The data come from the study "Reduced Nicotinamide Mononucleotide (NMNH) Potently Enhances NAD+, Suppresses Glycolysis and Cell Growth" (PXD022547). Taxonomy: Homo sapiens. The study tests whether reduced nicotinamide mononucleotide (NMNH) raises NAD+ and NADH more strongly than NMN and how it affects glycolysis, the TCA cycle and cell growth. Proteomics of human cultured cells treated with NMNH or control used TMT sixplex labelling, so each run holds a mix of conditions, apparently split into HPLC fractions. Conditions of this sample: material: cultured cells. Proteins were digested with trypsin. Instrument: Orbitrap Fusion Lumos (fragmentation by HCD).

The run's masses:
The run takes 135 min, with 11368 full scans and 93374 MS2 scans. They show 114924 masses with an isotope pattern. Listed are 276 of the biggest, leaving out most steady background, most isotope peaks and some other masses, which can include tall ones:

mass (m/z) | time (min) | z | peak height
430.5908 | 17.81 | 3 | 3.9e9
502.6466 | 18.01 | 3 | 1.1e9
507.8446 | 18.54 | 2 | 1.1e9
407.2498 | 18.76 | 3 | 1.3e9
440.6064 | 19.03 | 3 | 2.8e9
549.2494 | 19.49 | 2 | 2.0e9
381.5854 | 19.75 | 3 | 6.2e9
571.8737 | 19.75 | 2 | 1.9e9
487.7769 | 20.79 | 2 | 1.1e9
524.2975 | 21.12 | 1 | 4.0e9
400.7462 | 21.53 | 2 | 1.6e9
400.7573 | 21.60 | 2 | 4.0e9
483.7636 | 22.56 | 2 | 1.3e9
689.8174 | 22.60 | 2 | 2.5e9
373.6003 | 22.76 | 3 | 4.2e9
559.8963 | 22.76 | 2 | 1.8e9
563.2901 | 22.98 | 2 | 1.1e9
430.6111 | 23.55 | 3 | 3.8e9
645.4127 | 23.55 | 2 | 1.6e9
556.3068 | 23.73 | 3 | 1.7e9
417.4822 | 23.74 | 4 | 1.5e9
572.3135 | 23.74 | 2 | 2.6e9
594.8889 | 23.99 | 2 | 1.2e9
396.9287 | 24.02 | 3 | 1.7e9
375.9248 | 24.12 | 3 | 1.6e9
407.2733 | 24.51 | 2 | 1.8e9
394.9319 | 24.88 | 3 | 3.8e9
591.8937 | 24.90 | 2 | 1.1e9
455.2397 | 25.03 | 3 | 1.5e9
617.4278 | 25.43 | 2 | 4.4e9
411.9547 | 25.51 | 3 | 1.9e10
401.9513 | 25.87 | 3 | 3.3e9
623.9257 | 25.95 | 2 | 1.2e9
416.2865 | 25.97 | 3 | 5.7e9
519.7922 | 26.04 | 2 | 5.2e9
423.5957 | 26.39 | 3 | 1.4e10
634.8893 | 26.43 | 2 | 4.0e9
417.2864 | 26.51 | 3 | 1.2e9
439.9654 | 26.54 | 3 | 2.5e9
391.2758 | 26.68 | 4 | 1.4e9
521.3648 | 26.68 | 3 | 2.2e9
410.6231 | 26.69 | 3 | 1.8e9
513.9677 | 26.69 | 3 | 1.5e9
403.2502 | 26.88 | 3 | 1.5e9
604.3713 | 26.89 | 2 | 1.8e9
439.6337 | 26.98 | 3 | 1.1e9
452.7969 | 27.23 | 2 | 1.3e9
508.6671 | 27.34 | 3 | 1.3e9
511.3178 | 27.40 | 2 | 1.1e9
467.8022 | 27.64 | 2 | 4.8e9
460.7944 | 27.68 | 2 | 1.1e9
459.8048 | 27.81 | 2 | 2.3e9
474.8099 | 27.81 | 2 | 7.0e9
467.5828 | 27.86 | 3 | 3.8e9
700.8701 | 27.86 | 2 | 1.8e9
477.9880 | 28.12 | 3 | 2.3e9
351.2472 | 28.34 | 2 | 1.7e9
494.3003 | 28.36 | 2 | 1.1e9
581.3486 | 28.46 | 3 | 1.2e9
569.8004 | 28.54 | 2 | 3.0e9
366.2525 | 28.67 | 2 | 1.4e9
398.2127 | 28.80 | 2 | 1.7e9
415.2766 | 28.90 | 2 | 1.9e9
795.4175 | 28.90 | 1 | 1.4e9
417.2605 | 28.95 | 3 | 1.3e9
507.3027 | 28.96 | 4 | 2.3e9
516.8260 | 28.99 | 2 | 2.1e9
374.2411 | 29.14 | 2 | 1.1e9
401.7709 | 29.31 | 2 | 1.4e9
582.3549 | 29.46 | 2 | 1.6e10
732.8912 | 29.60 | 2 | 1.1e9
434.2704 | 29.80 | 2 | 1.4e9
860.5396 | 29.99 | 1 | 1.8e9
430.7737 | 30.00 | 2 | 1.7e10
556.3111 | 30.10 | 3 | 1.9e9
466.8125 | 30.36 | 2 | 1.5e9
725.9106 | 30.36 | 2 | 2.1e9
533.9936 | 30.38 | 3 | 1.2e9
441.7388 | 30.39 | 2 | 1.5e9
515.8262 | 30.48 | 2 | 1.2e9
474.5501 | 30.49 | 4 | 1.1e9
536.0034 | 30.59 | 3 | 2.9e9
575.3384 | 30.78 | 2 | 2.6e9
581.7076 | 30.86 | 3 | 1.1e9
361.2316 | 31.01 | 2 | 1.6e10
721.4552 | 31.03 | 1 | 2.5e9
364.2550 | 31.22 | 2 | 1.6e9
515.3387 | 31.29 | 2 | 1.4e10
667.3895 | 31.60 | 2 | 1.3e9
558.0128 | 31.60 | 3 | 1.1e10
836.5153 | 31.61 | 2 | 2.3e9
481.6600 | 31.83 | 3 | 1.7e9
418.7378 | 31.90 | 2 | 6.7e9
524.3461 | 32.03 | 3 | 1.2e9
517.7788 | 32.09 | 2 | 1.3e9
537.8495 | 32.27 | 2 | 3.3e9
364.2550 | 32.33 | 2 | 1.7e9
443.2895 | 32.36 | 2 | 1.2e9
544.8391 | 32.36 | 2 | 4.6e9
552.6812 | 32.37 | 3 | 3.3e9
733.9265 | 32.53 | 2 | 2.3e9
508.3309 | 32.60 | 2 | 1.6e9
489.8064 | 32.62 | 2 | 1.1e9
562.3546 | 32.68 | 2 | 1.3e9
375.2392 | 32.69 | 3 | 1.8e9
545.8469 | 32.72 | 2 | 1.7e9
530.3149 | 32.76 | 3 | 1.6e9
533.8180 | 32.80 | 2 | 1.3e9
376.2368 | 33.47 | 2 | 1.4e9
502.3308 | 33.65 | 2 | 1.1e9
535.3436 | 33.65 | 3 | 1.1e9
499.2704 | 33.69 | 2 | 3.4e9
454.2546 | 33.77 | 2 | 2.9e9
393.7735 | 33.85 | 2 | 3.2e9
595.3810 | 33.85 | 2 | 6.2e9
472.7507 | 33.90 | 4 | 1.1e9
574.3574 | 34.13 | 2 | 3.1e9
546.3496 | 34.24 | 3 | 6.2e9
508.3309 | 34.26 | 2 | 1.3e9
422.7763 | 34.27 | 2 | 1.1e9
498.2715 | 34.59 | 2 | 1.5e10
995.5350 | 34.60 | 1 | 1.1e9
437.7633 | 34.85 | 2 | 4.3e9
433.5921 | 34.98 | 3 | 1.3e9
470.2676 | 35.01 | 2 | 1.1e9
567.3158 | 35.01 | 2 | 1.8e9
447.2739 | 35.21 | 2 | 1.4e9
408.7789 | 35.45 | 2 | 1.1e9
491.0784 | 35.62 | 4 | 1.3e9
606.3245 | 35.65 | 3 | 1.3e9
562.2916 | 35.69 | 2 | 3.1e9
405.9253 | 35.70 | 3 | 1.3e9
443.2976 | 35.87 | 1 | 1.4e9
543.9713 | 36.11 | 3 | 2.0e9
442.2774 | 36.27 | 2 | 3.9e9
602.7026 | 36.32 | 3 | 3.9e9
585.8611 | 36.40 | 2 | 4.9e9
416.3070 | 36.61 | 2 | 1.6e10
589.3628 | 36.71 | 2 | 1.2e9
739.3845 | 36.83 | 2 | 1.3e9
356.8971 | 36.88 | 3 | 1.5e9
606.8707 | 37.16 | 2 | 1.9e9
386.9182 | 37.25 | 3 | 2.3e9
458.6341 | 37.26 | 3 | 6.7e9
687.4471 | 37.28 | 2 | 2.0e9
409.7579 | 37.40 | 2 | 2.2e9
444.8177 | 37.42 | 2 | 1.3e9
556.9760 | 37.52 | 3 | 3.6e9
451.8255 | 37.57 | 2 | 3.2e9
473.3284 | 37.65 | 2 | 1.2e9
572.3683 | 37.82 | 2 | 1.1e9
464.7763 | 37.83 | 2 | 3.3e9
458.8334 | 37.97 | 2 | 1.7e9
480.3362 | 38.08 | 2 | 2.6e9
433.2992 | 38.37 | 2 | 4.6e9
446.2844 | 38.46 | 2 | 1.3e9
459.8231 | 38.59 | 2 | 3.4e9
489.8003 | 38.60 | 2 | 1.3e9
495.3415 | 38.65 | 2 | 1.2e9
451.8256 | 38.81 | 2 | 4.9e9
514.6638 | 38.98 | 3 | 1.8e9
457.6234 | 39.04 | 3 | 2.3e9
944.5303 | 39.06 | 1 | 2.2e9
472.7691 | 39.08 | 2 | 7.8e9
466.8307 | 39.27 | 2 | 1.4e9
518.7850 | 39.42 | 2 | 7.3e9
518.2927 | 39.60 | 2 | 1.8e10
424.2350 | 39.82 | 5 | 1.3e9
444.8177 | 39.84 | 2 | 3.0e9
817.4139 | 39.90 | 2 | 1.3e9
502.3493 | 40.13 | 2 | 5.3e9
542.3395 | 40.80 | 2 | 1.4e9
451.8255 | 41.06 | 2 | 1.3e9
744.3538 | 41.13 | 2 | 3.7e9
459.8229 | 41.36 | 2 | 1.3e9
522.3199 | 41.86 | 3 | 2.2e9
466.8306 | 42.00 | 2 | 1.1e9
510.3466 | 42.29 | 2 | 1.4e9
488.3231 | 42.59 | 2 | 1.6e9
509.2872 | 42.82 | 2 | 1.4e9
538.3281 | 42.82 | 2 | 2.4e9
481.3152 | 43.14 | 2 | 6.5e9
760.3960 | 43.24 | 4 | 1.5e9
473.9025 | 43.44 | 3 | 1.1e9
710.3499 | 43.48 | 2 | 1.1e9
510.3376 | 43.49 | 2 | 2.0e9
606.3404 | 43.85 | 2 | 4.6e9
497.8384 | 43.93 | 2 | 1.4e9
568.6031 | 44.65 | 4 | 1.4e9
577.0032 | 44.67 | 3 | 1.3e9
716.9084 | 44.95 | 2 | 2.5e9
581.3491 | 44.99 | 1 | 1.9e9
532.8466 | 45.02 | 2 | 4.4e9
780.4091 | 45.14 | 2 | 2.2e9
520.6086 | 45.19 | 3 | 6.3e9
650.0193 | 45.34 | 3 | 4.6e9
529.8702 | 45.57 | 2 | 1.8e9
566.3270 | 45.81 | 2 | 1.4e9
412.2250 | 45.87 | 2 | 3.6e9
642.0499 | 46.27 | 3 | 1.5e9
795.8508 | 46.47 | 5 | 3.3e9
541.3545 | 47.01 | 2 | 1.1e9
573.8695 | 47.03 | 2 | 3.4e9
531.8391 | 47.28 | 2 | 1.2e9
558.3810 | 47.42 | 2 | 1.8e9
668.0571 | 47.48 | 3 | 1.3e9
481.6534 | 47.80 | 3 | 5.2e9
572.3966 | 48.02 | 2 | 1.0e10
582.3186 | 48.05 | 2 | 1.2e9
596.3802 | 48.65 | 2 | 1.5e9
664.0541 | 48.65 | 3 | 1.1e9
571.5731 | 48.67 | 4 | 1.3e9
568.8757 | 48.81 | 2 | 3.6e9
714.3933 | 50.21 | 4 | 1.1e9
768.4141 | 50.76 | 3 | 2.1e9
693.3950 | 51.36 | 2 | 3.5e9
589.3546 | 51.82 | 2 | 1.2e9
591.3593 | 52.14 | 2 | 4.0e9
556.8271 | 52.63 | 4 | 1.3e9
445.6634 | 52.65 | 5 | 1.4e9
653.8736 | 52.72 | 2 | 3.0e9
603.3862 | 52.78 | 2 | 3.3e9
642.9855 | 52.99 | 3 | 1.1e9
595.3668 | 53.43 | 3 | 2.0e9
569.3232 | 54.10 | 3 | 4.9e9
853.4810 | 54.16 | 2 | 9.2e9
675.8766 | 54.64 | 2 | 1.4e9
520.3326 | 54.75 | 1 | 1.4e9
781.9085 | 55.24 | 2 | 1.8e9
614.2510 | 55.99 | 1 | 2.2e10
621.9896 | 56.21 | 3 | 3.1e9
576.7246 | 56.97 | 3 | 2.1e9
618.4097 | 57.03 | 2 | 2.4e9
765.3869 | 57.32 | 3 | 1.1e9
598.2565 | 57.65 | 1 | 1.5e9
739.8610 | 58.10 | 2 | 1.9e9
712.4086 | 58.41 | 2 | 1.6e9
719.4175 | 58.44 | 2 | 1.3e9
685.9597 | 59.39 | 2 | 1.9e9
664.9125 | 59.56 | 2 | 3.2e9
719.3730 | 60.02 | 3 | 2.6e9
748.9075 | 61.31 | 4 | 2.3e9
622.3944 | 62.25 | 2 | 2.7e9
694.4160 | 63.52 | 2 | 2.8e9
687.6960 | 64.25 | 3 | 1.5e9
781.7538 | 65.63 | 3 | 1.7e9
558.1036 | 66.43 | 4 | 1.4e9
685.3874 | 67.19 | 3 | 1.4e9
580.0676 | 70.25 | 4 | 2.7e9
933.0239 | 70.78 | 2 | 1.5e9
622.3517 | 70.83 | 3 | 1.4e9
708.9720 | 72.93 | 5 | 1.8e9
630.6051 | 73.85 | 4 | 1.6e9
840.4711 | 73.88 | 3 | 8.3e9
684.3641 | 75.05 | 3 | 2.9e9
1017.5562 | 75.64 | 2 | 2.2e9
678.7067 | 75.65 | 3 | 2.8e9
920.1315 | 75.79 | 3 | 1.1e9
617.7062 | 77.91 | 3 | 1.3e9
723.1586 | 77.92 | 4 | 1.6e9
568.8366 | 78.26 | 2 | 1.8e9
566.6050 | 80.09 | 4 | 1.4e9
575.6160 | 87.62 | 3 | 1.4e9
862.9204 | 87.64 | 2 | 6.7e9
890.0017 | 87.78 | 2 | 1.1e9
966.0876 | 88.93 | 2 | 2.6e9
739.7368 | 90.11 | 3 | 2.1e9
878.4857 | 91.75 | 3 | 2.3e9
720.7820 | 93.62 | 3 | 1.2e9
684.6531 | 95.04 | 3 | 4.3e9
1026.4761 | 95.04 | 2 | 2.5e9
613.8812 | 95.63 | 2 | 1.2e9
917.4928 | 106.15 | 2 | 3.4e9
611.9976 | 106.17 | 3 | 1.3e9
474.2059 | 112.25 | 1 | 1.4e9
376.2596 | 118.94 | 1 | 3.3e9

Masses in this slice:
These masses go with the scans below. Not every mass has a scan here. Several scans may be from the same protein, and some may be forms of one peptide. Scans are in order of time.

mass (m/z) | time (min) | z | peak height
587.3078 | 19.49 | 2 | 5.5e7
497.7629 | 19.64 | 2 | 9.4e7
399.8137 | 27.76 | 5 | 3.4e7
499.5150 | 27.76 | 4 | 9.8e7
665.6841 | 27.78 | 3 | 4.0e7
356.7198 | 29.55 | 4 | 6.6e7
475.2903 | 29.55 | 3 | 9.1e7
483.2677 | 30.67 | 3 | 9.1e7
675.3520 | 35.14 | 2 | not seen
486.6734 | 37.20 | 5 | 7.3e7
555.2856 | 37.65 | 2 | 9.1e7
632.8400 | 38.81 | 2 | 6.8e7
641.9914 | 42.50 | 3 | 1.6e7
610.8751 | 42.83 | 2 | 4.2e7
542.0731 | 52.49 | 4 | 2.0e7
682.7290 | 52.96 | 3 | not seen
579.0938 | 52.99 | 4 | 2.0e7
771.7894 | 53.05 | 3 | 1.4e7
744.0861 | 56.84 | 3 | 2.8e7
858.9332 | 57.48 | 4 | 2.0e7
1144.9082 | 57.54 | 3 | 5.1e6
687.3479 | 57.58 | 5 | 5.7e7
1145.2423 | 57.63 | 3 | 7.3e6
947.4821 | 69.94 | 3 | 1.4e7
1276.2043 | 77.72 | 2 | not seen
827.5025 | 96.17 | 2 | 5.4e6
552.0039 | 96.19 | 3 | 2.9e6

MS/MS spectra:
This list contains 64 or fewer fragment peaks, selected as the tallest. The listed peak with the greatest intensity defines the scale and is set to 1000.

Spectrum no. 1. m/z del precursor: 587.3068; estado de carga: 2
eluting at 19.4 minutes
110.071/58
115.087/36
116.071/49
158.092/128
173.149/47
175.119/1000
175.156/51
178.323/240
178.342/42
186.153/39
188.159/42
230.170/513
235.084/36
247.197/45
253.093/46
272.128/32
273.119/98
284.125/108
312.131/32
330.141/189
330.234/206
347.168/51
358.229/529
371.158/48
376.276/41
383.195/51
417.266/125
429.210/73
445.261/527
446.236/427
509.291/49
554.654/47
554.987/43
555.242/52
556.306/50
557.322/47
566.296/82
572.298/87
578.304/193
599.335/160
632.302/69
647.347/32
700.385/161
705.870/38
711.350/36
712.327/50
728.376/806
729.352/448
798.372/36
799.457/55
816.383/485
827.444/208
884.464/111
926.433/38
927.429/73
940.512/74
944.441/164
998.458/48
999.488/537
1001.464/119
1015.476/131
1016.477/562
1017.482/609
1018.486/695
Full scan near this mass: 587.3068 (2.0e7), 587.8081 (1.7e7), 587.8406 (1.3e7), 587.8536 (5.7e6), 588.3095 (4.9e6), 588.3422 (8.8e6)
Annotated peaks:
175.12 → y1+ +R
347.17 → y3+ +GD
446.24 → y4+ +V
632.30 → y6+ +GE
729.35 → y7+ +P
816.38 → y8+ +S
358.23 → b1+ +(tmt)-Q
445.26 → b2+ +S
599.34 → b4+ +PG
728.38 → b5+ +E
827.44 → b6+ +V
884.46 → b7+ +G
999.49 → b8+ +D
158.09 → y1-NH3+
273.12 → y2-NH3+
330.14 → y3-NH3+
429.21 → y4-NH3+
712.33 → y7-NH3+
798.37 → y8-H2O+
711.35 → b5-NH3+
330.23 → a1+
417.27 → a2+
700.39 → a5+
578.30 → p-H2O++
284.13 → internal PGE
371.16 → internal SPGE
383.20 → internal PGEV
555.24 → internal PGEVGD
230.17 → tag ion
Sequence: (tmt)-QSPGEVGDR (0.99)
Source protein: Phostensin (PPP1R18, Q6NYC8)

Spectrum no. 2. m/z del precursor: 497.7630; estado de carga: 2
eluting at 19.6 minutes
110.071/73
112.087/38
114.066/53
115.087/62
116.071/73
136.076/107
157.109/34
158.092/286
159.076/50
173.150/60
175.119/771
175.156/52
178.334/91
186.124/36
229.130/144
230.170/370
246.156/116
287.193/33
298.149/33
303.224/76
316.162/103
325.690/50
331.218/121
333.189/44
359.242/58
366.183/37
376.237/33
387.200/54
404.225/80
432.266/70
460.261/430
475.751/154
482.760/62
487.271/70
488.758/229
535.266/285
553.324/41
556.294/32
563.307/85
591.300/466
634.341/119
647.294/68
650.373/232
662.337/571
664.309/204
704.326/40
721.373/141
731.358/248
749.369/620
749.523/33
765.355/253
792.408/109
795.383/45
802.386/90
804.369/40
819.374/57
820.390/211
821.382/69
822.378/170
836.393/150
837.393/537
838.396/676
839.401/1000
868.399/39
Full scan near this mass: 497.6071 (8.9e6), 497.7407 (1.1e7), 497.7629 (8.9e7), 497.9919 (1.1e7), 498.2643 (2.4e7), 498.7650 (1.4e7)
Annotated peaks:
175.12 → y1+ +R
246.16 → y2+ +A
333.19 → y3+ +S
404.23 → y4+ +A
535.27 → y5+ +M
664.31 → y6+ +E
331.22 → b1+ +(tmt)-T
460.26 → b2+ +E
591.30 → b3+ +M
662.34 → b4+ +A
749.37 → b5+ +S
157.11 → y1-H2O+
158.09 → y1-NH3+
229.13 → y2-NH3+
316.16 → y3-NH3+
387.20 → y4-NH3+
731.36 → b5-H2O+
303.22 → a1+
432.27 → a2+
563.31 → a3+
634.34 → a4+
721.37 → a5+
488.76 → p-H2O++
159.08 → internal AS
112.09 → imm R-NH3
230.17 → tag ion
Sequence: (tmt)-TEMASAR (0.99)
Source protein: Ribosome biogenesis protein BOP1 (BOP1, Q14137)

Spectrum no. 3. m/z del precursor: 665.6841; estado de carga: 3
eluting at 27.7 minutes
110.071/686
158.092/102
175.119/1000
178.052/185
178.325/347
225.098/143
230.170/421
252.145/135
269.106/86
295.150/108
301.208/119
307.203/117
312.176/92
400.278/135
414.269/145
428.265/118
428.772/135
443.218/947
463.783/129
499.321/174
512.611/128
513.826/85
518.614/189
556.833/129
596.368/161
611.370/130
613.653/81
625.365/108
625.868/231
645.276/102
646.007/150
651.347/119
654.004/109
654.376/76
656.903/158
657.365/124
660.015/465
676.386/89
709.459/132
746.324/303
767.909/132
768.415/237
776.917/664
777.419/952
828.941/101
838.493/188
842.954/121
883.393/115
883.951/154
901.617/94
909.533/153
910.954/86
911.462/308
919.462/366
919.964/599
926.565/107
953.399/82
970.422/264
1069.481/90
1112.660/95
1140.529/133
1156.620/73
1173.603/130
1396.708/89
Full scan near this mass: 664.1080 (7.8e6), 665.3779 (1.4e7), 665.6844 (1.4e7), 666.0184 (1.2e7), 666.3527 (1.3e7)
Annotated peaks:
175.12 → y1+ +R
312.18 → y2+ +H
443.22 → y3+ +M
645.28 → y5+ +SD
746.32 → y6+ +T
970.42 → y8+ +SH
1069.48 → y9+ +V
1140.53 → y10+ +A
301.21 → b1+ +(tmt)-A
400.28 → b2+ +V
307.20 → b4++ +GR
428.27 → b6++ +LE
926.57 → b7+ +A
463.78 → b7++
1112.66 → b9+ +VS
556.83 → b9++
625.37 → b10++ +H
776.92 → b13++ +TSD
158.09 → y1-NH3+
295.15 → y2-NH3+
596.37 → b4-NH3+
709.46 → b5-NH3+
838.49 → b6-NH3+
909.53 → b7-NH3+
767.91 → b13-H2O++
660.02 → p-NH3+++
225.10 → internal SH
269.11 → internal MH
110.07 → imm H
230.17 → tag ion
768.42 → b13-H2O++ isotope
777.42 → b13++ isotope
Sequence: (tmt)-AVGRLEAVSHTSDMHR (0.99)
Source protein: Adenylyl cyclase-associated protein 1 (CAP1, Q01518)

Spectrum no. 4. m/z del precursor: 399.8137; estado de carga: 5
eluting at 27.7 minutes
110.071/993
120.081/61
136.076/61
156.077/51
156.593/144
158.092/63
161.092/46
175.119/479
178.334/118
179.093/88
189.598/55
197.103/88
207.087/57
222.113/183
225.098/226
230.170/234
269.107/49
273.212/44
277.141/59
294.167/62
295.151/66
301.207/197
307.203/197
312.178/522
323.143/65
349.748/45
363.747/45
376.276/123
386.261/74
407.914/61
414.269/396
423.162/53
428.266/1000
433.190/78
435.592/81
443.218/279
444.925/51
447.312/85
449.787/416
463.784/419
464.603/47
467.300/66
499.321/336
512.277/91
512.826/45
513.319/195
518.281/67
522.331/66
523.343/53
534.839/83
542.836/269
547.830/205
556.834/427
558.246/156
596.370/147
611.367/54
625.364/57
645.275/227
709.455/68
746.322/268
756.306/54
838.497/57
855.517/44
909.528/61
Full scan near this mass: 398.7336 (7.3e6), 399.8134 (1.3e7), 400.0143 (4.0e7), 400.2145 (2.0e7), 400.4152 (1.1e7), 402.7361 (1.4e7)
The same neutral mass as scan 3, in a different charge state and at about the same time. Recurring here: scan 3's b7++, b9++, b10++, y1+, y2+, y3+, y5+ and y6+.
Annotated peaks:
175.12 → y1+ +R
312.18 → y2+ +H
156.59 → y2++
443.22 → y3+ +M
222.11 → y3++
558.25 → y4+ +D
645.28 → y5+ +S
323.14 → y5++
746.32 → y6+ +T
301.21 → b1+ +(tmt)-A
307.20 → b4++ +VGR
363.75 → b5++ +L
855.52 → b6+ +E
428.27 → b6++
463.78 → b7++ +A
513.32 → b8++ +V
556.83 → b9++ +S
625.36 → b10++ +H
518.28 → b13+++ +TSD
158.09 → y1-NH3+
294.17 → y2-H2O+
295.15 → y2-NH3+
433.19 → y7-H2O++
596.37 → b4-NH3+
709.46 → b5-NH3+
838.50 → b6-NH3+
909.53 → b7-NH3+
547.83 → b9-H2O++
273.21 → a1+
197.10 → internal SH-CO
207.09 → internal SH-H2O
225.10 → internal SH
269.11 → internal MH
110.07 → imm H
230.17 → tag ion
Sequence: (tmt)-AVGRLEAVSHTSDMHR (0.99)
Source protein: Adenylyl cyclase-associated protein 1 (CAP1, Q01518)

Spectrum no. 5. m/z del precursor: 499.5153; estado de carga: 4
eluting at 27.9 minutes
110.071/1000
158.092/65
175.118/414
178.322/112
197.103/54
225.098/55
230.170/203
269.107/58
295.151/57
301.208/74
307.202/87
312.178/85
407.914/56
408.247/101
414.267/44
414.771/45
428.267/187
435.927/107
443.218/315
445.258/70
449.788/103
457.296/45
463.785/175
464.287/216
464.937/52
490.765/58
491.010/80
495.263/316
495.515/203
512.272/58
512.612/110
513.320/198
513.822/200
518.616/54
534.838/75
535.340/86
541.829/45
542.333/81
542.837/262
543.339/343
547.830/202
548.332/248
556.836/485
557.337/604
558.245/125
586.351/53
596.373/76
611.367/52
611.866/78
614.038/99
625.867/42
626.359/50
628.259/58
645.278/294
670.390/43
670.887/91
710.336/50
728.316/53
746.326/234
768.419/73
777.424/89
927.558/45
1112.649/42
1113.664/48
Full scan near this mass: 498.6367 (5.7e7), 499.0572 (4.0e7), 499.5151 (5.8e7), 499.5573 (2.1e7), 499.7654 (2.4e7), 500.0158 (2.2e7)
Same neutral mass as scan 4, at another charge and at about the same time. Recurring here: scan 4's b8++, b9++, y1+, y2+, y3+, y4+, y5+ and y6+.
Annotated peaks:
175.12 → y1+ +R
312.18 → y2+ +H
443.22 → y3+ +M
558.25 → y4+ +D
645.28 → y5+ +S
746.33 → y6+ +T
301.21 → b1+ +(tmt)-A
457.30 → b3+ +VG
307.20 → b4++ +R
428.27 → b6++ +LE
463.79 → b7++ +A
513.32 → b8++ +V
556.84 → b9++ +S
158.09 → y1-NH3+
295.15 → y2-NH3+
728.32 → y6-H2O+
596.37 → b4-NH3+
547.83 → b9-H2O++
495.26 → p-NH3++++
197.10 → internal SH-CO
225.10 → internal SH
269.11 → internal MH
110.07 → imm H
230.17 → tag ion
495.52 → p-NH3++++ isotope
513.82 → b8++ isotope
548.33 → b9-H2O++ isotope
557.34 → b9++ isotope
Sequence: (tmt)-AVGRLEAVSHTSDMHR (0.99)
Source protein: Adenylyl cyclase-associated protein 1 (CAP1, Q01518)

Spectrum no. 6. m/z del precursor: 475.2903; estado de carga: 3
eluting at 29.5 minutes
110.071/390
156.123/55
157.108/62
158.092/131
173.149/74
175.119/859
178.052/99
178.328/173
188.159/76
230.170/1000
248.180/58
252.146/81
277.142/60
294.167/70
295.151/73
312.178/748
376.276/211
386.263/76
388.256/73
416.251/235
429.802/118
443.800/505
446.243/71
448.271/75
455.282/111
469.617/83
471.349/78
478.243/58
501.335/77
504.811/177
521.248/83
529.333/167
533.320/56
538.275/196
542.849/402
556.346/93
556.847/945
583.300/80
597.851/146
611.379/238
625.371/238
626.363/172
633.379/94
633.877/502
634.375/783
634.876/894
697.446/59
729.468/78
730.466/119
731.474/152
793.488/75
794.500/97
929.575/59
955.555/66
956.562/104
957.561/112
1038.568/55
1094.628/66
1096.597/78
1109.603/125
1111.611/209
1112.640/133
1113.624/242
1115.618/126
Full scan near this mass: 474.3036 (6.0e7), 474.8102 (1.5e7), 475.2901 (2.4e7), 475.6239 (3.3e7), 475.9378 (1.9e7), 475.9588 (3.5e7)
Annotated peaks:
175.12 → y1+ +R
312.18 → y2+ +H
538.28 → y4+ +PE
448.27 → y5++ +K(tmt)
504.81 → y6++ +L
416.25 → b1+ +(tmt)-W
529.33 → b2+ +L
443.80 → b3++ +K(tmt)
556.85 → b5++ +PE
625.37 → b6++ +H
157.11 → y1-H2O+
158.09 → y1-NH3+
294.17 → y2-H2O+
295.15 → y2-NH3+
521.25 → y4-NH3+
388.26 → a1+
501.34 → a2+
469.62 → p-NH3+++
697.45 → internal LK(tmt)PE
110.07 → imm H
230.17 → tag ion
Sequence: (tmt)-WLK(tmt)PEHR (0.98)
Source protein: Aldehyde dehydrogenase family 16 member A1 (ALDH16A1, Q8IZ83)

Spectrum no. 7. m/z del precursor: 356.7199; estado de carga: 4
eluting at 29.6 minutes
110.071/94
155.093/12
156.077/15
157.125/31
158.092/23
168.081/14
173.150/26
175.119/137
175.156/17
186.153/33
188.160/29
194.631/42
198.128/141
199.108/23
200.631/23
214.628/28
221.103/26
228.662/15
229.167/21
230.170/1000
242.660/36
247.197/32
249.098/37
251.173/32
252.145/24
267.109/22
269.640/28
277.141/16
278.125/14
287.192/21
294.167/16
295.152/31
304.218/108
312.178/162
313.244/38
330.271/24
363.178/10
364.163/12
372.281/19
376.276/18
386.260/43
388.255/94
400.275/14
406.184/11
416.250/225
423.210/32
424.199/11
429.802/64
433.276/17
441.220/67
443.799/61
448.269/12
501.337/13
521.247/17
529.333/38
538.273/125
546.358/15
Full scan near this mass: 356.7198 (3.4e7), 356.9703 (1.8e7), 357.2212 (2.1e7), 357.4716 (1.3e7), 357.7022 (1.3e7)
The same neutral mass as scan 6, at another charge and at about the same time. The peaks in common include that scan's b1+, b2+, b3++, y1+, y2+, y4+ and y5++.
Annotated peaks:
175.12 → y1+ +R
312.18 → y2+ +H
441.22 → y3+ +E
538.27 → y4+ +P
269.64 → y4++
448.27 → y5++ +K(tmt)
416.25 → b1+ +(tmt)-W
529.33 → b2+ +L
443.80 → b3++ +K(tmt)
158.09 → y1-NH3+
294.17 → y2-H2O+
295.15 → y2-NH3+
423.21 → y3-H2O+
521.25 → y4-NH3+
388.26 → a1+
501.34 → a2+
364.16 → internal PEH
110.07 → imm H
230.17 → tag ion
Sequence: (tmt)-WLK(tmt)PEHR (0.99)
Source protein: Aldehyde dehydrogenase family 16 member A1 (ALDH16A1, Q8IZ83)

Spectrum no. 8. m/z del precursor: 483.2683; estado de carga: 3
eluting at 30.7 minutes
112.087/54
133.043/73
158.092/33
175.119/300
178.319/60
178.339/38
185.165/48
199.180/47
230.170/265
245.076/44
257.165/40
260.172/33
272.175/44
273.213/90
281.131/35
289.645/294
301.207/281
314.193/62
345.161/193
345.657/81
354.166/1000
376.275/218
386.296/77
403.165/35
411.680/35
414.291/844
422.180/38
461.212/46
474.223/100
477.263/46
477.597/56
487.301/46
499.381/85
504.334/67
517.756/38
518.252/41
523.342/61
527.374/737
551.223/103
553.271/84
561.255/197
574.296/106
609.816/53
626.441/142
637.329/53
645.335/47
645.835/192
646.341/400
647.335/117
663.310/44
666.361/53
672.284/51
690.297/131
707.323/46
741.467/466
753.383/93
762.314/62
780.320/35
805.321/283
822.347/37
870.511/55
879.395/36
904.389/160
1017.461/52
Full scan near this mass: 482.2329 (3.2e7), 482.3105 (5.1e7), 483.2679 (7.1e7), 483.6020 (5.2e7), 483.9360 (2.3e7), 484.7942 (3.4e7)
Annotated peaks:
175.12 → y1+ +R
289.65 → y4++ +SC(cam)R
707.32 → y5+ +E
354.17 → y5++
822.35 → y6+ +D
411.68 → y6++
461.21 → y7++ +V
517.76 → y8++ +I
574.30 → y9++ +L
301.21 → b1+ +(tmt)-A
414.29 → b2+ +L
527.37 → b3+ +I
626.44 → b4+ +V
741.47 → b5+ +D
870.51 → b6+ +E
158.09 → y1-NH3+
314.19 → y2-NH3+
474.22 → y3-NH3+
561.26 → y4-NH3+
281.13 → y4-NH3++
690.30 → y5-NH3+
345.16 → y5-H2O++
345.66 → y5-NH3++
805.32 → y6-NH3+
403.17 → y6-NH3++
904.39 → y7-NH3+
273.21 → a1+
386.30 → a2+
499.38 → a3+
477.26 → p-H2O+++
477.60 → p-NH3+++
245.08 → internal DE
112.09 → imm R-NH3
133.04 → imm C(cam)
230.17 → tag ion
Sequence: (tmt)-ALIVDESC(cam)RR (0.99)
Source protein: Phostensin (PPP1R18, Q6NYC8)

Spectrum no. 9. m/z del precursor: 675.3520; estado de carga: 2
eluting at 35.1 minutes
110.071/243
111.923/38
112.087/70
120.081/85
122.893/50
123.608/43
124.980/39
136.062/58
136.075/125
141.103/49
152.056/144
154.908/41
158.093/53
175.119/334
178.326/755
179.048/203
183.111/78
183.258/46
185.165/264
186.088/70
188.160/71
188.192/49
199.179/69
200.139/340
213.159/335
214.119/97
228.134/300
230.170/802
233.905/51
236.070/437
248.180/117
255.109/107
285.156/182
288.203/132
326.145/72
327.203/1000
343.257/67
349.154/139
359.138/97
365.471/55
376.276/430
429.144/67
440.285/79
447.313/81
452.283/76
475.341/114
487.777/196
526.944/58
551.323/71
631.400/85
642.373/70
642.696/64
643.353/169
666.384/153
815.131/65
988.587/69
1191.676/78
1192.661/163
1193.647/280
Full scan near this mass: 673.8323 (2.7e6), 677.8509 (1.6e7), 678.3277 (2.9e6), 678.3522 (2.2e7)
Annotated peaks: -
Sequence: no reliable match

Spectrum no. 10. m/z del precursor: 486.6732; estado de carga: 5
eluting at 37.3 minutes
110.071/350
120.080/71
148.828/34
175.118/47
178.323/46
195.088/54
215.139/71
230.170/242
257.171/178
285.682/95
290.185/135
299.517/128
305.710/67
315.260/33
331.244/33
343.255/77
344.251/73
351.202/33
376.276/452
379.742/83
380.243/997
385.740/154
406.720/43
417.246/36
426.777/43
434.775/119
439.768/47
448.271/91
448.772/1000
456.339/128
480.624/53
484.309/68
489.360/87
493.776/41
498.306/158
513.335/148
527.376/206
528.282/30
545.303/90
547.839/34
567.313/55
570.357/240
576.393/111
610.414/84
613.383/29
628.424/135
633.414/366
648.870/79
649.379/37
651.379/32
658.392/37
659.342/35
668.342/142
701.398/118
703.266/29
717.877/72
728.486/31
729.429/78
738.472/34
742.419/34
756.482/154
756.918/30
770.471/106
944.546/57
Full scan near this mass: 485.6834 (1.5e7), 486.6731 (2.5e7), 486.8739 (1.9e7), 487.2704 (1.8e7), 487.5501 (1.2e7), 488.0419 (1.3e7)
Annotated peaks:
376.28 → y1+ +K(tmt)
489.36 → y2+ +L
576.39 → y3+ +S
633.41 → y4+ +G
770.47 → y5+ +H
385.74 → y5++
493.78 → y7++ +SE
567.31 → y8++ +F
668.34 → y10++ +SD
717.88 → y11++ +V
380.24 → b3++ +(tmt)-GK(tmt)D
448.77 → b4++ +H
299.52 → b4+++
498.31 → b5++ +V
547.84 → b6++ +V
648.87 → b8++ +SD
659.34 → y10-H2O++
439.77 → b4-H2O++
756.92 → b10-H2O++
195.09 → internal HG
110.07 → imm H
120.08 → imm F
230.17 → tag ion
Sequence: (tmt)-GK(tmt)DHVVSDFSEHGSLK(tmt) (0.99)
Source protein: Delta-1-pyrroline-5-carboxylate synthase (ALDH18A1, P54886)

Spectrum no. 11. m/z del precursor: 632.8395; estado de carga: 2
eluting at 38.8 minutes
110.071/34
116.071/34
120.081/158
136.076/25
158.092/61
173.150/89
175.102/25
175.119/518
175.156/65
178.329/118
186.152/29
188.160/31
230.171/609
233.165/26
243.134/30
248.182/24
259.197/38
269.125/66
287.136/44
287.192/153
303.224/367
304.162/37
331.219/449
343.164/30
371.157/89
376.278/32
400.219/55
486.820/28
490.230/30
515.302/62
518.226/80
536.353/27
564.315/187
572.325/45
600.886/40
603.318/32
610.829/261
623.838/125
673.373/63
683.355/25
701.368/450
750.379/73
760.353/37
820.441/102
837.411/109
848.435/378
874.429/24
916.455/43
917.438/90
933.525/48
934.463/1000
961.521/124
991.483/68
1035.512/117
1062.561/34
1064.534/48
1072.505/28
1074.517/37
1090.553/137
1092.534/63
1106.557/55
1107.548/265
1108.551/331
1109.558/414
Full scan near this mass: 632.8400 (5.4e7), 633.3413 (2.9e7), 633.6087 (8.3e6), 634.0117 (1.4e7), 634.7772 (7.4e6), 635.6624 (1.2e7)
Annotated peaks:
175.12 → y1+ +R
304.16 → y2+ +E
564.32 → y4+ +FL
750.38 → y6+ +GE
837.41 → y7+ +S
934.46 → y8+ +P
331.22 → b1+ +(tmt)-T
515.30 → b3+ +PS
572.33 → b4+ +G
701.37 → b5+ +E
848.44 → b6+ +F
961.52 → b7+ +L
158.09 → y1-NH3+
287.14 → y2-NH3+
400.22 → y3-NH3+
916.46 → y8-H2O+
917.44 → y8-NH3+
683.36 → b5-H2O+
303.22 → a1+
673.37 → a5+
820.44 → a6+
933.53 → a7+
623.84 → p-H2O++
243.13 → internal LE
371.16 → internal PSGE
518.23 → internal PSGEF
120.08 → imm F
230.17 → tag ion
Sequence: (tmt)-TPSGEFLER (0.99)
Source protein: FAS-associated factor 1 (FAF1, Q9UNN5)

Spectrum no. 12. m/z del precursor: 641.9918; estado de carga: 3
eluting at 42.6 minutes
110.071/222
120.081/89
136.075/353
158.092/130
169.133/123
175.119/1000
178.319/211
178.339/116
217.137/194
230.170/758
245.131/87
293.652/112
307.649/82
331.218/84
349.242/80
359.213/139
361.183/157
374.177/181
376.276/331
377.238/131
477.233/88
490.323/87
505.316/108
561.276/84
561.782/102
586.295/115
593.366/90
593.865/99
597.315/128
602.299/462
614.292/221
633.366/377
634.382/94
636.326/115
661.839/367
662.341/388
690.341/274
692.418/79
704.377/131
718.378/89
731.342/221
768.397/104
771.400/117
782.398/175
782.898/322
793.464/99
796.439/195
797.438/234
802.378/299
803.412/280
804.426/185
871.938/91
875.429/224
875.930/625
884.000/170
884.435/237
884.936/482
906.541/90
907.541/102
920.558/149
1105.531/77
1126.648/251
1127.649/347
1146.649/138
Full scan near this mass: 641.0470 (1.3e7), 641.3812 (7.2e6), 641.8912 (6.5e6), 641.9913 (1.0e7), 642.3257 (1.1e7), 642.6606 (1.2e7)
Annotated peaks:
175.12 → y1+ +R
361.18 → y3+ +AD
690.34 → y6+ +SLE
597.32 → y10++
661.84 → y11++ +E
359.21 → b1+ +(tmt)-E
602.30 → b3+ +QD
731.34 → b4+ +E
802.38 → b5+ +A
561.28 → b7++ +YR
782.40 → b11++
875.43 → b13++ +AD
158.09 → y1-NH3+
331.22 → a1+
136.08 → imm Y
230.17 → tag ion
561.78 → b7++ isotope
662.34 → y11++ isotope
782.90 → b11++ isotope
Sequence: (tmt)-EQDEAYRLSLEADR (0.99)
Source protein: FAS-associated factor 1 (FAF1, Q9UNN5)

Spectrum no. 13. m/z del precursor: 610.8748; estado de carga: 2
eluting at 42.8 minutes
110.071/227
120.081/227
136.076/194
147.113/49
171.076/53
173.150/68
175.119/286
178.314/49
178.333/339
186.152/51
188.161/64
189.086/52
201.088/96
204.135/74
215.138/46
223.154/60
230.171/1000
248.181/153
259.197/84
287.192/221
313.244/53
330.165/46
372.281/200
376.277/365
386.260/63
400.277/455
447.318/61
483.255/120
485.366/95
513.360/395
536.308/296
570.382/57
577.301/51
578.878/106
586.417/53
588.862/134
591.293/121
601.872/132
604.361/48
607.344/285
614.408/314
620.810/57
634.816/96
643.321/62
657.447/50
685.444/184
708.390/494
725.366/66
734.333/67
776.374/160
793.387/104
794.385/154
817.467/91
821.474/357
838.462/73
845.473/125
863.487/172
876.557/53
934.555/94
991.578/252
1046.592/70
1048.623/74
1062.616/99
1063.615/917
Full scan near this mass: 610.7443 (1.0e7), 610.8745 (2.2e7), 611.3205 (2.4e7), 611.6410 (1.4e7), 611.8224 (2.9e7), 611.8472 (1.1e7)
Annotated peaks:
376.28 → y1+ +K(tmt)
536.31 → y2+ +C(cam)
607.34 → y3+ +A
708.39 → y4+ +T
821.47 → y5+ +L
934.56 → y6+ +L
287.19 → b1+ +(tmt)-G
400.28 → b2+ +L
513.36 → b3+ +L
614.41 → b4+ +T
685.44 → b5+ +A
845.47 → b6+ +C(cam)
259.20 → a1+
372.28 → a2+
485.37 → a3+
657.45 → a5+
601.87 → p-H2O++
230.17 → tag ion
Sequence: (tmt)-GLLTAC(cam)K(tmt) (0.99)
Source protein: Probable bifunctional dTTP/UTP pyrophosphatase/methyltransferase protein (ASMTL, O95671)

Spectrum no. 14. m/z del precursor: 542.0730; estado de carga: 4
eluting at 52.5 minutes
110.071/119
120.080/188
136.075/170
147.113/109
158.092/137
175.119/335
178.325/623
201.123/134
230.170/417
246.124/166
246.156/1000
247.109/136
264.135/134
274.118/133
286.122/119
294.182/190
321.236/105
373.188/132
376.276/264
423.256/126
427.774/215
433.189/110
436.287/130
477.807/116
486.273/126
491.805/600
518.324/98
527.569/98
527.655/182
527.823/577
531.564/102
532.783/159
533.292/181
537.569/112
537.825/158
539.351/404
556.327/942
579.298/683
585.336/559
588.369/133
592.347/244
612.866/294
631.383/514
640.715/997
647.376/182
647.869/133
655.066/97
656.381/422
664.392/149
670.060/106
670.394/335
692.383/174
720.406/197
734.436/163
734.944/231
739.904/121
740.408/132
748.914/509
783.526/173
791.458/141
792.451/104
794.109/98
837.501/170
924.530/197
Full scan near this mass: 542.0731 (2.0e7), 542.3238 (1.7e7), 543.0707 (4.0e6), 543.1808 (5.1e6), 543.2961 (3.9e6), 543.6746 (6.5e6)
Annotated peaks:
175.12 → y1+ +R
246.16 → y2+ +A
585.34 → y5+ +PLE
527.82 → y9++
592.35 → y10++ +E
720.41 → y13++ +GAQ
748.91 → y14++ +G
427.77 → b7++
491.81 → b8++ +Q
556.33 → b9++ +E
612.87 → b10++ +L
656.38 → b11++ +S
527.66 → b13+++ +LR
640.72 → b16+++ +PLE
664.39 → b17+++ +A
158.09 → y1-NH3+
924.53 → y8-NH3+
739.90 → y14-H2O++
740.41 → y14-NH3++
539.35 → b3-NH3+
647.38 → b11-H2O++
647.87 → b11-NH3++
537.57 → p-H2O++++
537.83 → p-NH3++++
201.12 → internal LS
230.17 → tag ion
Sequence: (tmt)-RLGIGGAQELSLRPLEAR (0.99)
Source protein: Phostensin (PPP1R18, Q6NYC8)

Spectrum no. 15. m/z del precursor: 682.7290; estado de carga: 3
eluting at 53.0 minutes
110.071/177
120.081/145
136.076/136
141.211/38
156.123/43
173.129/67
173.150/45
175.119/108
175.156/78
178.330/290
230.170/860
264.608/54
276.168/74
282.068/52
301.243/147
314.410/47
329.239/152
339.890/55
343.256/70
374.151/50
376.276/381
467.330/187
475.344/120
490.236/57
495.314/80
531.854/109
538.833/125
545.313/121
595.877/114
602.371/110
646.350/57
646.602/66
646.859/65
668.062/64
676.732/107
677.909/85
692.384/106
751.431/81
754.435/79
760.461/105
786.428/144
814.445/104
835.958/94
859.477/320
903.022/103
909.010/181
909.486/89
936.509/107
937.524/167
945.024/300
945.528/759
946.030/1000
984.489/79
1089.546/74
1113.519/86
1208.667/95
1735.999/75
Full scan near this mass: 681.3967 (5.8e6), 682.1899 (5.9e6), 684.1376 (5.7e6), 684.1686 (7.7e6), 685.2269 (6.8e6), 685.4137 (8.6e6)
Annotated peaks:
376.28 → y1+ +K(tmt)
475.34 → y2+ +V
467.33 → y4++ +TK(tmt)
531.85 → y5++ +E
677.91 → y7++ +YE
751.43 → y8++ +F
859.48 → y10++ +SE
329.24 → b1+ +(tmt)-V
545.31 → b3+ +SE
692.38 → b4+ +F
984.49 → b6+ +YE
1113.52 → b7+ +E
786.43 → b9++ +TK(tmt)
835.96 → b10++ +V
301.24 → a1+
676.73 → p-H2O+++
120.08 → imm F
136.08 → imm Y
230.17 → tag ion
Sequence: (tmt)-VSEFYEETK(tmt)VK(tmt) (0.99)
Source protein: Probable bifunctional dTTP/UTP pyrophosphatase/methyltransferase protein (ASMTL, O95671)

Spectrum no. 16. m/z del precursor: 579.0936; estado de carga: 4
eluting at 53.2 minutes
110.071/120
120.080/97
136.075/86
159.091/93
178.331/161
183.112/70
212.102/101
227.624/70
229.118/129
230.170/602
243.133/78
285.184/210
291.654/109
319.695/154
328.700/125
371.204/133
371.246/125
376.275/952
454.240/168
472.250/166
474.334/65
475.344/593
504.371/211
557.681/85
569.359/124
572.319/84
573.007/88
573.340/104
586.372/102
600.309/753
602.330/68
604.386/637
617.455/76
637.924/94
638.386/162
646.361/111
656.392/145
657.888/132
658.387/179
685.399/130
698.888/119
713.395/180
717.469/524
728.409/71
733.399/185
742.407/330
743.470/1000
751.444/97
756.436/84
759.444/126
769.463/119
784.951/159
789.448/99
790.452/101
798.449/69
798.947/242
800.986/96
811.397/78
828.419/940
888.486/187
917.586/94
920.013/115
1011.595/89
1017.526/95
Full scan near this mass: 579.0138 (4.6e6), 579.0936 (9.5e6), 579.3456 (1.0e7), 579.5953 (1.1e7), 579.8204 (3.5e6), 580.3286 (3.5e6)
Annotated peaks:
376.28 → y1+ +K(tmt)
475.34 → y2+ +V
604.39 → y3+ +E
717.47 → y4+ +L
917.59 → y6+ +SL
637.92 → y7++ +K(tmt)
743.47 → y9++ +PN
800.99 → y10++ +D
371.20 → b3+ +RDV
472.25 → b4+ +T
600.31 → b5+ +Q
713.40 → b6+ +L
828.42 → b7+ +D
698.89 → b10++ +PNK(tmt)
742.41 → b11++ +S
798.95 → b12++ +L
920.01 → b14++ +LE
586.37 → y3-H2O+
454.24 → b4-H2O+
227.62 → b4-H2O++
291.65 → b5-H2O++
811.40 → b7-NH3+
733.40 → b11-H2O++
685.40 → a6+
212.10 → internal PN
229.12 → internal LD
243.13 → internal LE
569.36 → internal PNK(tmt)
656.39 → internal PNK(tmt)S
230.17 → tag ion
Sequence: RDVTQLDPNK(tmt)SLLEVK(tmt) (0.99)
Source protein: FAS-associated factor 1 (FAF1, Q9UNN5)

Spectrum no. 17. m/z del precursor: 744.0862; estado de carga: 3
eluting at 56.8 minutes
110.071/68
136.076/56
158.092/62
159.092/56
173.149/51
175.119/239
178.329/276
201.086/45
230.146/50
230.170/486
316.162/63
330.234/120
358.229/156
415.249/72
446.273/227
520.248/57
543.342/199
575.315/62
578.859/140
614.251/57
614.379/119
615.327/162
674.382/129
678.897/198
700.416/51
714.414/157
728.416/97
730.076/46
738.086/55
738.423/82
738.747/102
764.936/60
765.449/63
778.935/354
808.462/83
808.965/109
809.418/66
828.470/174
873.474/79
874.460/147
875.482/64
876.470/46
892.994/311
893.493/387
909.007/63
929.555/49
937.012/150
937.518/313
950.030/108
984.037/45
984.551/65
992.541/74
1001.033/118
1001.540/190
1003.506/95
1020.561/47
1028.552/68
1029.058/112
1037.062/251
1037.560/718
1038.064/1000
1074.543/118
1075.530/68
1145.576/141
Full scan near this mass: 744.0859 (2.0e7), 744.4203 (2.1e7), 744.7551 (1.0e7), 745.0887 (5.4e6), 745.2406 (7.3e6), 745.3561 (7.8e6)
Annotated peaks:
175.12 → y1+ +R
446.27 → y4+ +LSA
575.32 → y5+ +E
674.38 → y6+ +V
874.46 → y8+ +AE
1003.51 → y9+ +E
1074.54 → y10+ +A
1145.58 → y11+ +A
808.46 → y13++ +LK(tmt)
937.01 → y16++ +GAE
358.23 → b1+ +(tmt)-Q
415.25 → b2+ +G
615.33 → b4+ +AE
728.42 → b5+ +L
543.34 → b6++ +K(tmt)
578.86 → b7++ +A
614.38 → b8++ +A
678.90 → b9++ +E
714.41 → b10++ +A
778.94 → b11++ +E
828.47 → b12++ +V
892.99 → b13++ +E
158.09 → y1-NH3+
316.16 → y3-NH3+
984.04 → b15-H2O++
330.23 → a1+
700.42 → a5+
738.09 → p-H2O+++
201.09 → internal AE
230.17 → tag ion
738.42 → p-H2O+++ isotope
808.97 → y13++ isotope
893.49 → b13++ isotope
937.52 → y16++ isotope
Sequence: (tmt)-QGAELK(tmt)AAEAEVELSAR (0.99)
Source protein: Aldehyde dehydrogenase family 16 member A1 (ALDH16A1, Q8IZ83)

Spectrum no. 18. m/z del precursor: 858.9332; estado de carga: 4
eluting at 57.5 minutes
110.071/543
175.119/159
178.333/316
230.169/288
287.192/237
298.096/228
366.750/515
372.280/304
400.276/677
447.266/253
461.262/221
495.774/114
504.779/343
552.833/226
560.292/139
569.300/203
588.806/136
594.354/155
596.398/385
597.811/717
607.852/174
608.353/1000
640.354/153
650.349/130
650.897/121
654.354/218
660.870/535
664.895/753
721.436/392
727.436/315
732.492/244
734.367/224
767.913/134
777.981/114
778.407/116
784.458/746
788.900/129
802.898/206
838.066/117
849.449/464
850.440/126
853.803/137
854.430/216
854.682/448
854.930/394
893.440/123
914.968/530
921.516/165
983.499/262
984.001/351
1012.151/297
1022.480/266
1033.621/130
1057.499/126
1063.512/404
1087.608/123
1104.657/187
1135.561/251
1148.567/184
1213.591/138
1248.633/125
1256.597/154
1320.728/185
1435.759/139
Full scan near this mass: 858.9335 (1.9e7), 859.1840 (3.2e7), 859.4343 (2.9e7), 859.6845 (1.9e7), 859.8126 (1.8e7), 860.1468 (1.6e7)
Annotated peaks:
175.12 → y1+ +R
732.49 → y4+ +K(tmt)VT
366.75 → y4++
1033.62 → y7+ +SVD
1104.66 → y8+ +A
552.83 → y8++
1320.73 → y10+ +SE
660.87 → y10++
1435.76 → y11+ +D
767.91 → y12++ +V
849.45 → y13++ +Y
914.97 → y14++ +M
983.50 → y15++ +H
1063.51 → y16++ +C(cam)
1148.57 → y18++ +GI
1256.60 → y20++ +SE
838.07 → y20+++
287.19 → b1+ +(tmt)-G
400.28 → b2+ +I
596.40 → b4+ +PV
727.44 → b5+ +M
784.46 → b6+ +G
921.52 → b7+ +H
461.26 → b7++
504.78 → b8++ +S
569.30 → b9++ +E
597.81 → b10++ +G
654.35 → b11++ +I
734.37 → b12++ +C(cam)
802.90 → b13++ +H
608.35 → y9-H2O++
495.77 → b8-H2O++
560.29 → b9-H2O++
588.81 → b10-H2O++
372.28 → a2+
854.43 → p-H2O++++
854.68 → p-NH3++++
298.10 → internal C(cam)H
110.07 → imm H
230.17 → tag ion
854.93 → p-NH3++++ isotope
984.00 → y15++ isotope
Sequence: (tmt)-GIPVMGHSEGIC(cam)HMYVDSEASVDK(tmt)VTR (0.99)
Source protein: Delta-1-pyrroline-5-carboxylate synthase (ALDH18A1, P54886)
Further peaks fit a co-eluting peptide: (tmt)-K(tmt)LEEEQIILEDQNC(cam)K(tmt)/3 at m/z 859.48, with y3+ 650.35, y4+ 778.41, y5+ 893.44, y6+ 1022.48, y7+ 1135.56

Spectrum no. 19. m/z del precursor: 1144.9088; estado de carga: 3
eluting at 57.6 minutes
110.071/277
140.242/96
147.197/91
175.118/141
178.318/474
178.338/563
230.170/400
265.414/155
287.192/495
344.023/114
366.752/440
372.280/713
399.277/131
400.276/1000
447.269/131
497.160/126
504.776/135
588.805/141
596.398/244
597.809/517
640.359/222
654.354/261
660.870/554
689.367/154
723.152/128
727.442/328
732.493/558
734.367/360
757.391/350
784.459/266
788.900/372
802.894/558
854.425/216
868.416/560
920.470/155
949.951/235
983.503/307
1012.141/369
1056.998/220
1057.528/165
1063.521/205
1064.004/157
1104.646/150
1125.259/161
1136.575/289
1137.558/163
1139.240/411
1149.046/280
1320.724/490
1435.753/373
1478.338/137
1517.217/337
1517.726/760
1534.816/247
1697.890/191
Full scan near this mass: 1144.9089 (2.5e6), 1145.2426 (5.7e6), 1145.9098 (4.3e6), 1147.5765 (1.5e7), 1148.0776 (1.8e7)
The same neutral mass as scan 18, in a different charge state and at about the same time. Recurring here: scan 18's y4+, y4++, y8+, y10+, y10++, y11+, y15++ and y16++.
Annotated peaks:
175.12 → y1+ +R
732.49 → y4+ +K(tmt)VT
366.75 → y4++
1104.65 → y8+
1320.72 → y10+ +SE
660.87 → y10++
1435.75 → y11+ +D
1534.82 → y12+ +V
1697.89 → y13+ +Y
983.50 → y15++ +HM
1063.52 → y16++ +C(cam)
1517.22 → y25++
287.19 → b1+ +(tmt)-G
400.28 → b2+ +I
596.40 → b4+ +PV
727.44 → b5+ +M
784.46 → b6+ +G
504.78 → b8++ +HS
597.81 → b10++ +EG
654.35 → b11++ +I
734.37 → b12++ +C(cam)
802.89 → b13++ +H
868.42 → b14++ +M
949.95 → b15++ +Y
1057.00 → b17++ +VD
588.81 → b10-H2O++
372.28 → a2+
1139.24 → p-NH3+++
110.07 → imm H
230.17 → tag ion
1517.73 → y25++ isotope
Sequence: (tmt)-GIPVMGHSEGIC(cam)HMYVDSEASVDK(tmt)VTR (0.99)
Source protein: Delta-1-pyrroline-5-carboxylate synthase (ALDH18A1, P54886)

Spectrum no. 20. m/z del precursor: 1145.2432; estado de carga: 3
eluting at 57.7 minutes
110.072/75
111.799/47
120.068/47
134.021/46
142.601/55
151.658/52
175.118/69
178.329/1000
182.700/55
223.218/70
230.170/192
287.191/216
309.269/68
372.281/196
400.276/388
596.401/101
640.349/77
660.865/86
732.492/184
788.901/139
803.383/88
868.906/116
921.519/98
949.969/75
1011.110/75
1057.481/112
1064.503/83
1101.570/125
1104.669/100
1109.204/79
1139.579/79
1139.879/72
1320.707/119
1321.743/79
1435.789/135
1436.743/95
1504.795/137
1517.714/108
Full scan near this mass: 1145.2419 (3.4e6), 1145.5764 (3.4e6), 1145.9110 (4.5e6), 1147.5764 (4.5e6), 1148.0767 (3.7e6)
Annotated peaks:
175.12 → y1+ +R
732.49 → y4+ +K(tmt)VT
1104.67 → y8+
1320.71 → y10+ +SE
660.87 → y10++
287.19 → b1+ +(tmt)-G
400.28 → b2+ +I
596.40 → b4+ +PV
921.52 → b7+ +MGH
1139.58 → y18-H2O++
372.28 → a2+
110.07 → imm H
230.17 → tag ion
Sequence: (tmt)-GIPVMGHSEGIC(cam)HMYVDSEASVDK(tmt)VTR with an M+1 precursor (0.90)
Source protein: Delta-1-pyrroline-5-carboxylate synthase (ALDH18A1, P54886)

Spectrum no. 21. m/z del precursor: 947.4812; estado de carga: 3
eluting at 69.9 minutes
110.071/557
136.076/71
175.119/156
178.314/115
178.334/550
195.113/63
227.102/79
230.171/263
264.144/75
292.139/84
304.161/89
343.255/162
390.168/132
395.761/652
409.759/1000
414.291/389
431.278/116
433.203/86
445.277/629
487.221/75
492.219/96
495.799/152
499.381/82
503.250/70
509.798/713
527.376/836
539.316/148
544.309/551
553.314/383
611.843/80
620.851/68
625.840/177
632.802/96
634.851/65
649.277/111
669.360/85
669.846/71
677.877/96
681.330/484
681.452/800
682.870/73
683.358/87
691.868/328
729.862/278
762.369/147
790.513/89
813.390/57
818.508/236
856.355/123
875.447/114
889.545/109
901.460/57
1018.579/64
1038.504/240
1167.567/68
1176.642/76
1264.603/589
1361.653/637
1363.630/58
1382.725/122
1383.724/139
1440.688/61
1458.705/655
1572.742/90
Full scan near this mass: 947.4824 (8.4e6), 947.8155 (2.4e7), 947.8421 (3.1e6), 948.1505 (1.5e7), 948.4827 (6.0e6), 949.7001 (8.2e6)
Annotated peaks:
175.12 → y1+ +R
304.16 → y2+ +E
433.20 → y3+ +E
649.28 → y5+ +SE
762.37 → y6+ +L
875.45 → y7+ +L
1038.50 → y8+ +Y
1167.57 → y9+ +E
1264.60 → y10+ +P
632.80 → y10++
1361.65 → y11+ +P
681.33 → y11++
1458.71 → y12+ +P
729.86 → y12++
1572.74 → y13+ +N
343.26 → b1+ +(tmt)-L
414.29 → b2+ +A
527.38 → b3+ +L
681.45 → b5+ +PG
818.51 → b6+ +H
409.76 → b6++
889.55 → b7+ +A
445.28 → b7++
1018.58 → b8+ +E
509.80 → b8++
553.31 → b9++ +S
634.85 → b10++ +Y
1382.73 → b11+ +N
691.87 → b11++
1440.69 → y12-H2O+
544.31 → b9-H2O++
625.84 → b10-H2O++
682.87 → b11-H2O++
683.36 → b11-NH3++
499.38 → a3+
790.51 → a6+
195.11 → internal PP
227.10 → internal PE
292.14 → internal PGH
390.17 → internal PEY
487.22 → internal PPEY
492.22 → internal PGHAE
503.25 → internal PEYL
110.07 → imm H
136.08 → imm Y
230.17 → tag ion
1383.72 → b11+ isotope
Sequence: (tmt)-LALPGHAESYNPPPEYLLSEEER (0.99)
Source protein: Ribosome biogenesis protein BOP1 (BOP1, Q14137)

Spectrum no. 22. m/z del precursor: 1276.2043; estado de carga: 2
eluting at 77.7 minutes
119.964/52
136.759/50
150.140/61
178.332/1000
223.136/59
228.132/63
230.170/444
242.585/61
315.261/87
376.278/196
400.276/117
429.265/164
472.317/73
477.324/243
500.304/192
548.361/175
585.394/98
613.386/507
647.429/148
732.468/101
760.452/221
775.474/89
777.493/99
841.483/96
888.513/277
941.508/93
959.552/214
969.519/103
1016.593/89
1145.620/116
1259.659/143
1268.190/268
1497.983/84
Annotated peaks:
376.28 → y1+ +K(tmt)
477.32 → y2+ +T
548.36 → y3+ +A
647.43 → y4+ +V
400.28 → b2+ +(tmt)-LG
613.39 → b4+ +VN
841.48 → b6+ +NN
969.52 → b7+ +Q
315.26 → a1+
585.39 → a4+
230.17 → tag ion
Sequence: (tmt)-LGVNNNQGVNIFNYQVATK(tmt) (0.99)
Source protein: Rabankyrin-5 (ANKFY1, Q9P2R3)

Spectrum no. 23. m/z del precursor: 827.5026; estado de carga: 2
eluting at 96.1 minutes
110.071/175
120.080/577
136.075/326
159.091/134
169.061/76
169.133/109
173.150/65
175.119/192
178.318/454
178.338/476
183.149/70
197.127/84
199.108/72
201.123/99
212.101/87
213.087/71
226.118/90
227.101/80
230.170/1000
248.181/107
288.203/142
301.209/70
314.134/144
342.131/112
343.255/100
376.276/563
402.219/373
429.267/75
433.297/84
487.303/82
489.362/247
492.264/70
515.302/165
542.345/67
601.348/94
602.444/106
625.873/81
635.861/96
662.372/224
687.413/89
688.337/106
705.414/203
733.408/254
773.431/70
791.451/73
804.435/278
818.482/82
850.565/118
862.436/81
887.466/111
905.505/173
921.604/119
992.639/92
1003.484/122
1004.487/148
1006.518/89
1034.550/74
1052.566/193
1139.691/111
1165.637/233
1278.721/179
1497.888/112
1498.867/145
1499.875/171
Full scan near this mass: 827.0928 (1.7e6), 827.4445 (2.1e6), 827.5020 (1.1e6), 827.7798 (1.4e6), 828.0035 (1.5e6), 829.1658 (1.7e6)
Annotated peaks:
376.28 → y1+ +K(tmt)
489.36 → y2+ +I
602.44 → y3+ +L
850.57 → y5+ +TF
921.60 → y6+ +A
992.64 → y7+ +A
1139.69 → y8+ +F
402.22 → b2+ +(tmt)-GD
515.30 → b3+ +L
662.37 → b4+ +F
733.41 → b5+ +A
804.44 → b6+ +A
905.51 → b7+ +T
1052.57 → b8+ +F
1165.64 → b9+ +L
1278.72 → b10+ +I
887.47 → b7-H2O+
1034.55 → b8-H2O+
487.30 → a3+
705.41 → a5+
818.48 → p-H2O++
120.08 → imm F
230.17 → tag ion
Sequence: (tmt)-GDLFAATFLIK(tmt) (0.99)
Source protein: Rabankyrin-5 (ANKFY1, Q9P2R3)

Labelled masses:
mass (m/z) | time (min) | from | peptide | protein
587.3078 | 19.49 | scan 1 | (tmt)-QSPGEVGDR | PPP1R18
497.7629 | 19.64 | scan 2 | (tmt)-TEMASAR | BOP1
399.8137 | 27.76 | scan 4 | (tmt)-AVGRLEAVSHTSDMHR | CAP1
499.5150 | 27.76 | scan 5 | (tmt)-AVGRLEAVSHTSDMHR | CAP1
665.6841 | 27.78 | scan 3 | (tmt)-AVGRLEAVSHTSDMHR | CAP1
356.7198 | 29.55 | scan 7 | (tmt)-WLK(tmt)PEHR | ALDH16A1
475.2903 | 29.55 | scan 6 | (tmt)-WLK(tmt)PEHR | ALDH16A1
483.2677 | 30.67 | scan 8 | (tmt)-ALIVDESC(cam)RR | PPP1R18
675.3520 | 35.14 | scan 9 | unlabelled | -
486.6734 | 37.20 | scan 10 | (tmt)-GK(tmt)DHVVSDFSEHGSLK(tmt) | ALDH18A1
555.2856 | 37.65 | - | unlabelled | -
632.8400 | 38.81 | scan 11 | (tmt)-TPSGEFLER | FAF1
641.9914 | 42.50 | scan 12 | (tmt)-EQDEAYRLSLEADR | FAF1
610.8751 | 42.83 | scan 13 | (tmt)-GLLTAC(cam)K(tmt) | ASMTL
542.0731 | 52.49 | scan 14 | (tmt)-RLGIGGAQELSLRPLEAR | PPP1R18
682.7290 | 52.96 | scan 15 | (tmt)-VSEFYEETK(tmt)VK(tmt) | ASMTL
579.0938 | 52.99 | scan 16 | RDVTQLDPNK(tmt)SLLEVK(tmt) | FAF1
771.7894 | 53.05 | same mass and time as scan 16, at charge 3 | RDVTQLDPNK(tmt)SLLEVK(tmt) | FAF1
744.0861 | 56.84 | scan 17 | (tmt)-QGAELK(tmt)AAEAEVELSAR | ALDH16A1
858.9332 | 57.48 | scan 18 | (tmt)-GIPVMGHSEGIC(cam)HMYVDSEASVDK(tmt)VTR | ALDH18A1
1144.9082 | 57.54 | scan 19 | (tmt)-GIPVMGHSEGIC(cam)HMYVDSEASVDK(tmt)VTR | ALDH18A1
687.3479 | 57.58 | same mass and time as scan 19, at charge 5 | (tmt)-GIPVMGHSEGIC(cam)HMYVDSEASVDK(tmt)VTR | ALDH18A1
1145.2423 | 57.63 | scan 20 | (tmt)-GIPVMGHSEGIC(cam)HMYVDSEASVDK(tmt)VTR with an M+1 precursor | ALDH18A1
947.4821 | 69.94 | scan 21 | (tmt)-LALPGHAESYNPPPEYLLSEEER | BOP1
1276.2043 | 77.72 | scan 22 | (tmt)-LGVNNNQGVNIFNYQVATK(tmt) | ANKFY1
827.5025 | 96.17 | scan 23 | (tmt)-GDLFAATFLIK(tmt) | ANKFY1
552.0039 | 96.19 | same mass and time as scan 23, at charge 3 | (tmt)-GDLFAATFLIK(tmt) | ANKFY1

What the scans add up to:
- Scans 1, 8 and 14: 3 peptides of Phostensin (PPP1R18, Q6NYC8). These scans cover residues 153-170, 174-182 and 604-613 of its 613 residues.
- Scans 2 and 21: 2 peptides of Ribosome biogenesis protein BOP1 (BOP1, Q14137). These scans cover residues 111-117 and 305-327 of its 746 residues.
- Scans 6, 7 and 17: 2 peptides of Aldehyde dehydrogenase family 16 member A1 (ALDH16A1, Q8IZ83). These scans cover residues 48-54 and 613-629 of its 802 residues.
- Scans 10, 18, 19 and 20: 2 peptides of Delta-1-pyrroline-5-carboxylate synthase (ALDH18A1, P54886). These scans cover residues 573-599 and 766-781 of its 795 residues.
- Scans 11, 12 and 16: 3 peptides of FAS-associated factor 1 (FAF1, Q9UNN5). These scans cover residues 510-523, 580-588 and 622-637 of its 650 residues.
- Scans 13 and 15: 2 peptides of Probable bifunctional dTTP/UTP pyrophosphatase/methyltransferase protein (ASMTL, O95671). These scans cover residues 141-151 and 300-306 of its 621 residues.
- Scans 22 and 23: 2 peptides of Rabankyrin-5 (ANKFY1, Q9P2R3). These scans cover residues 300-310 and 1070-1088 of its 1169 residues.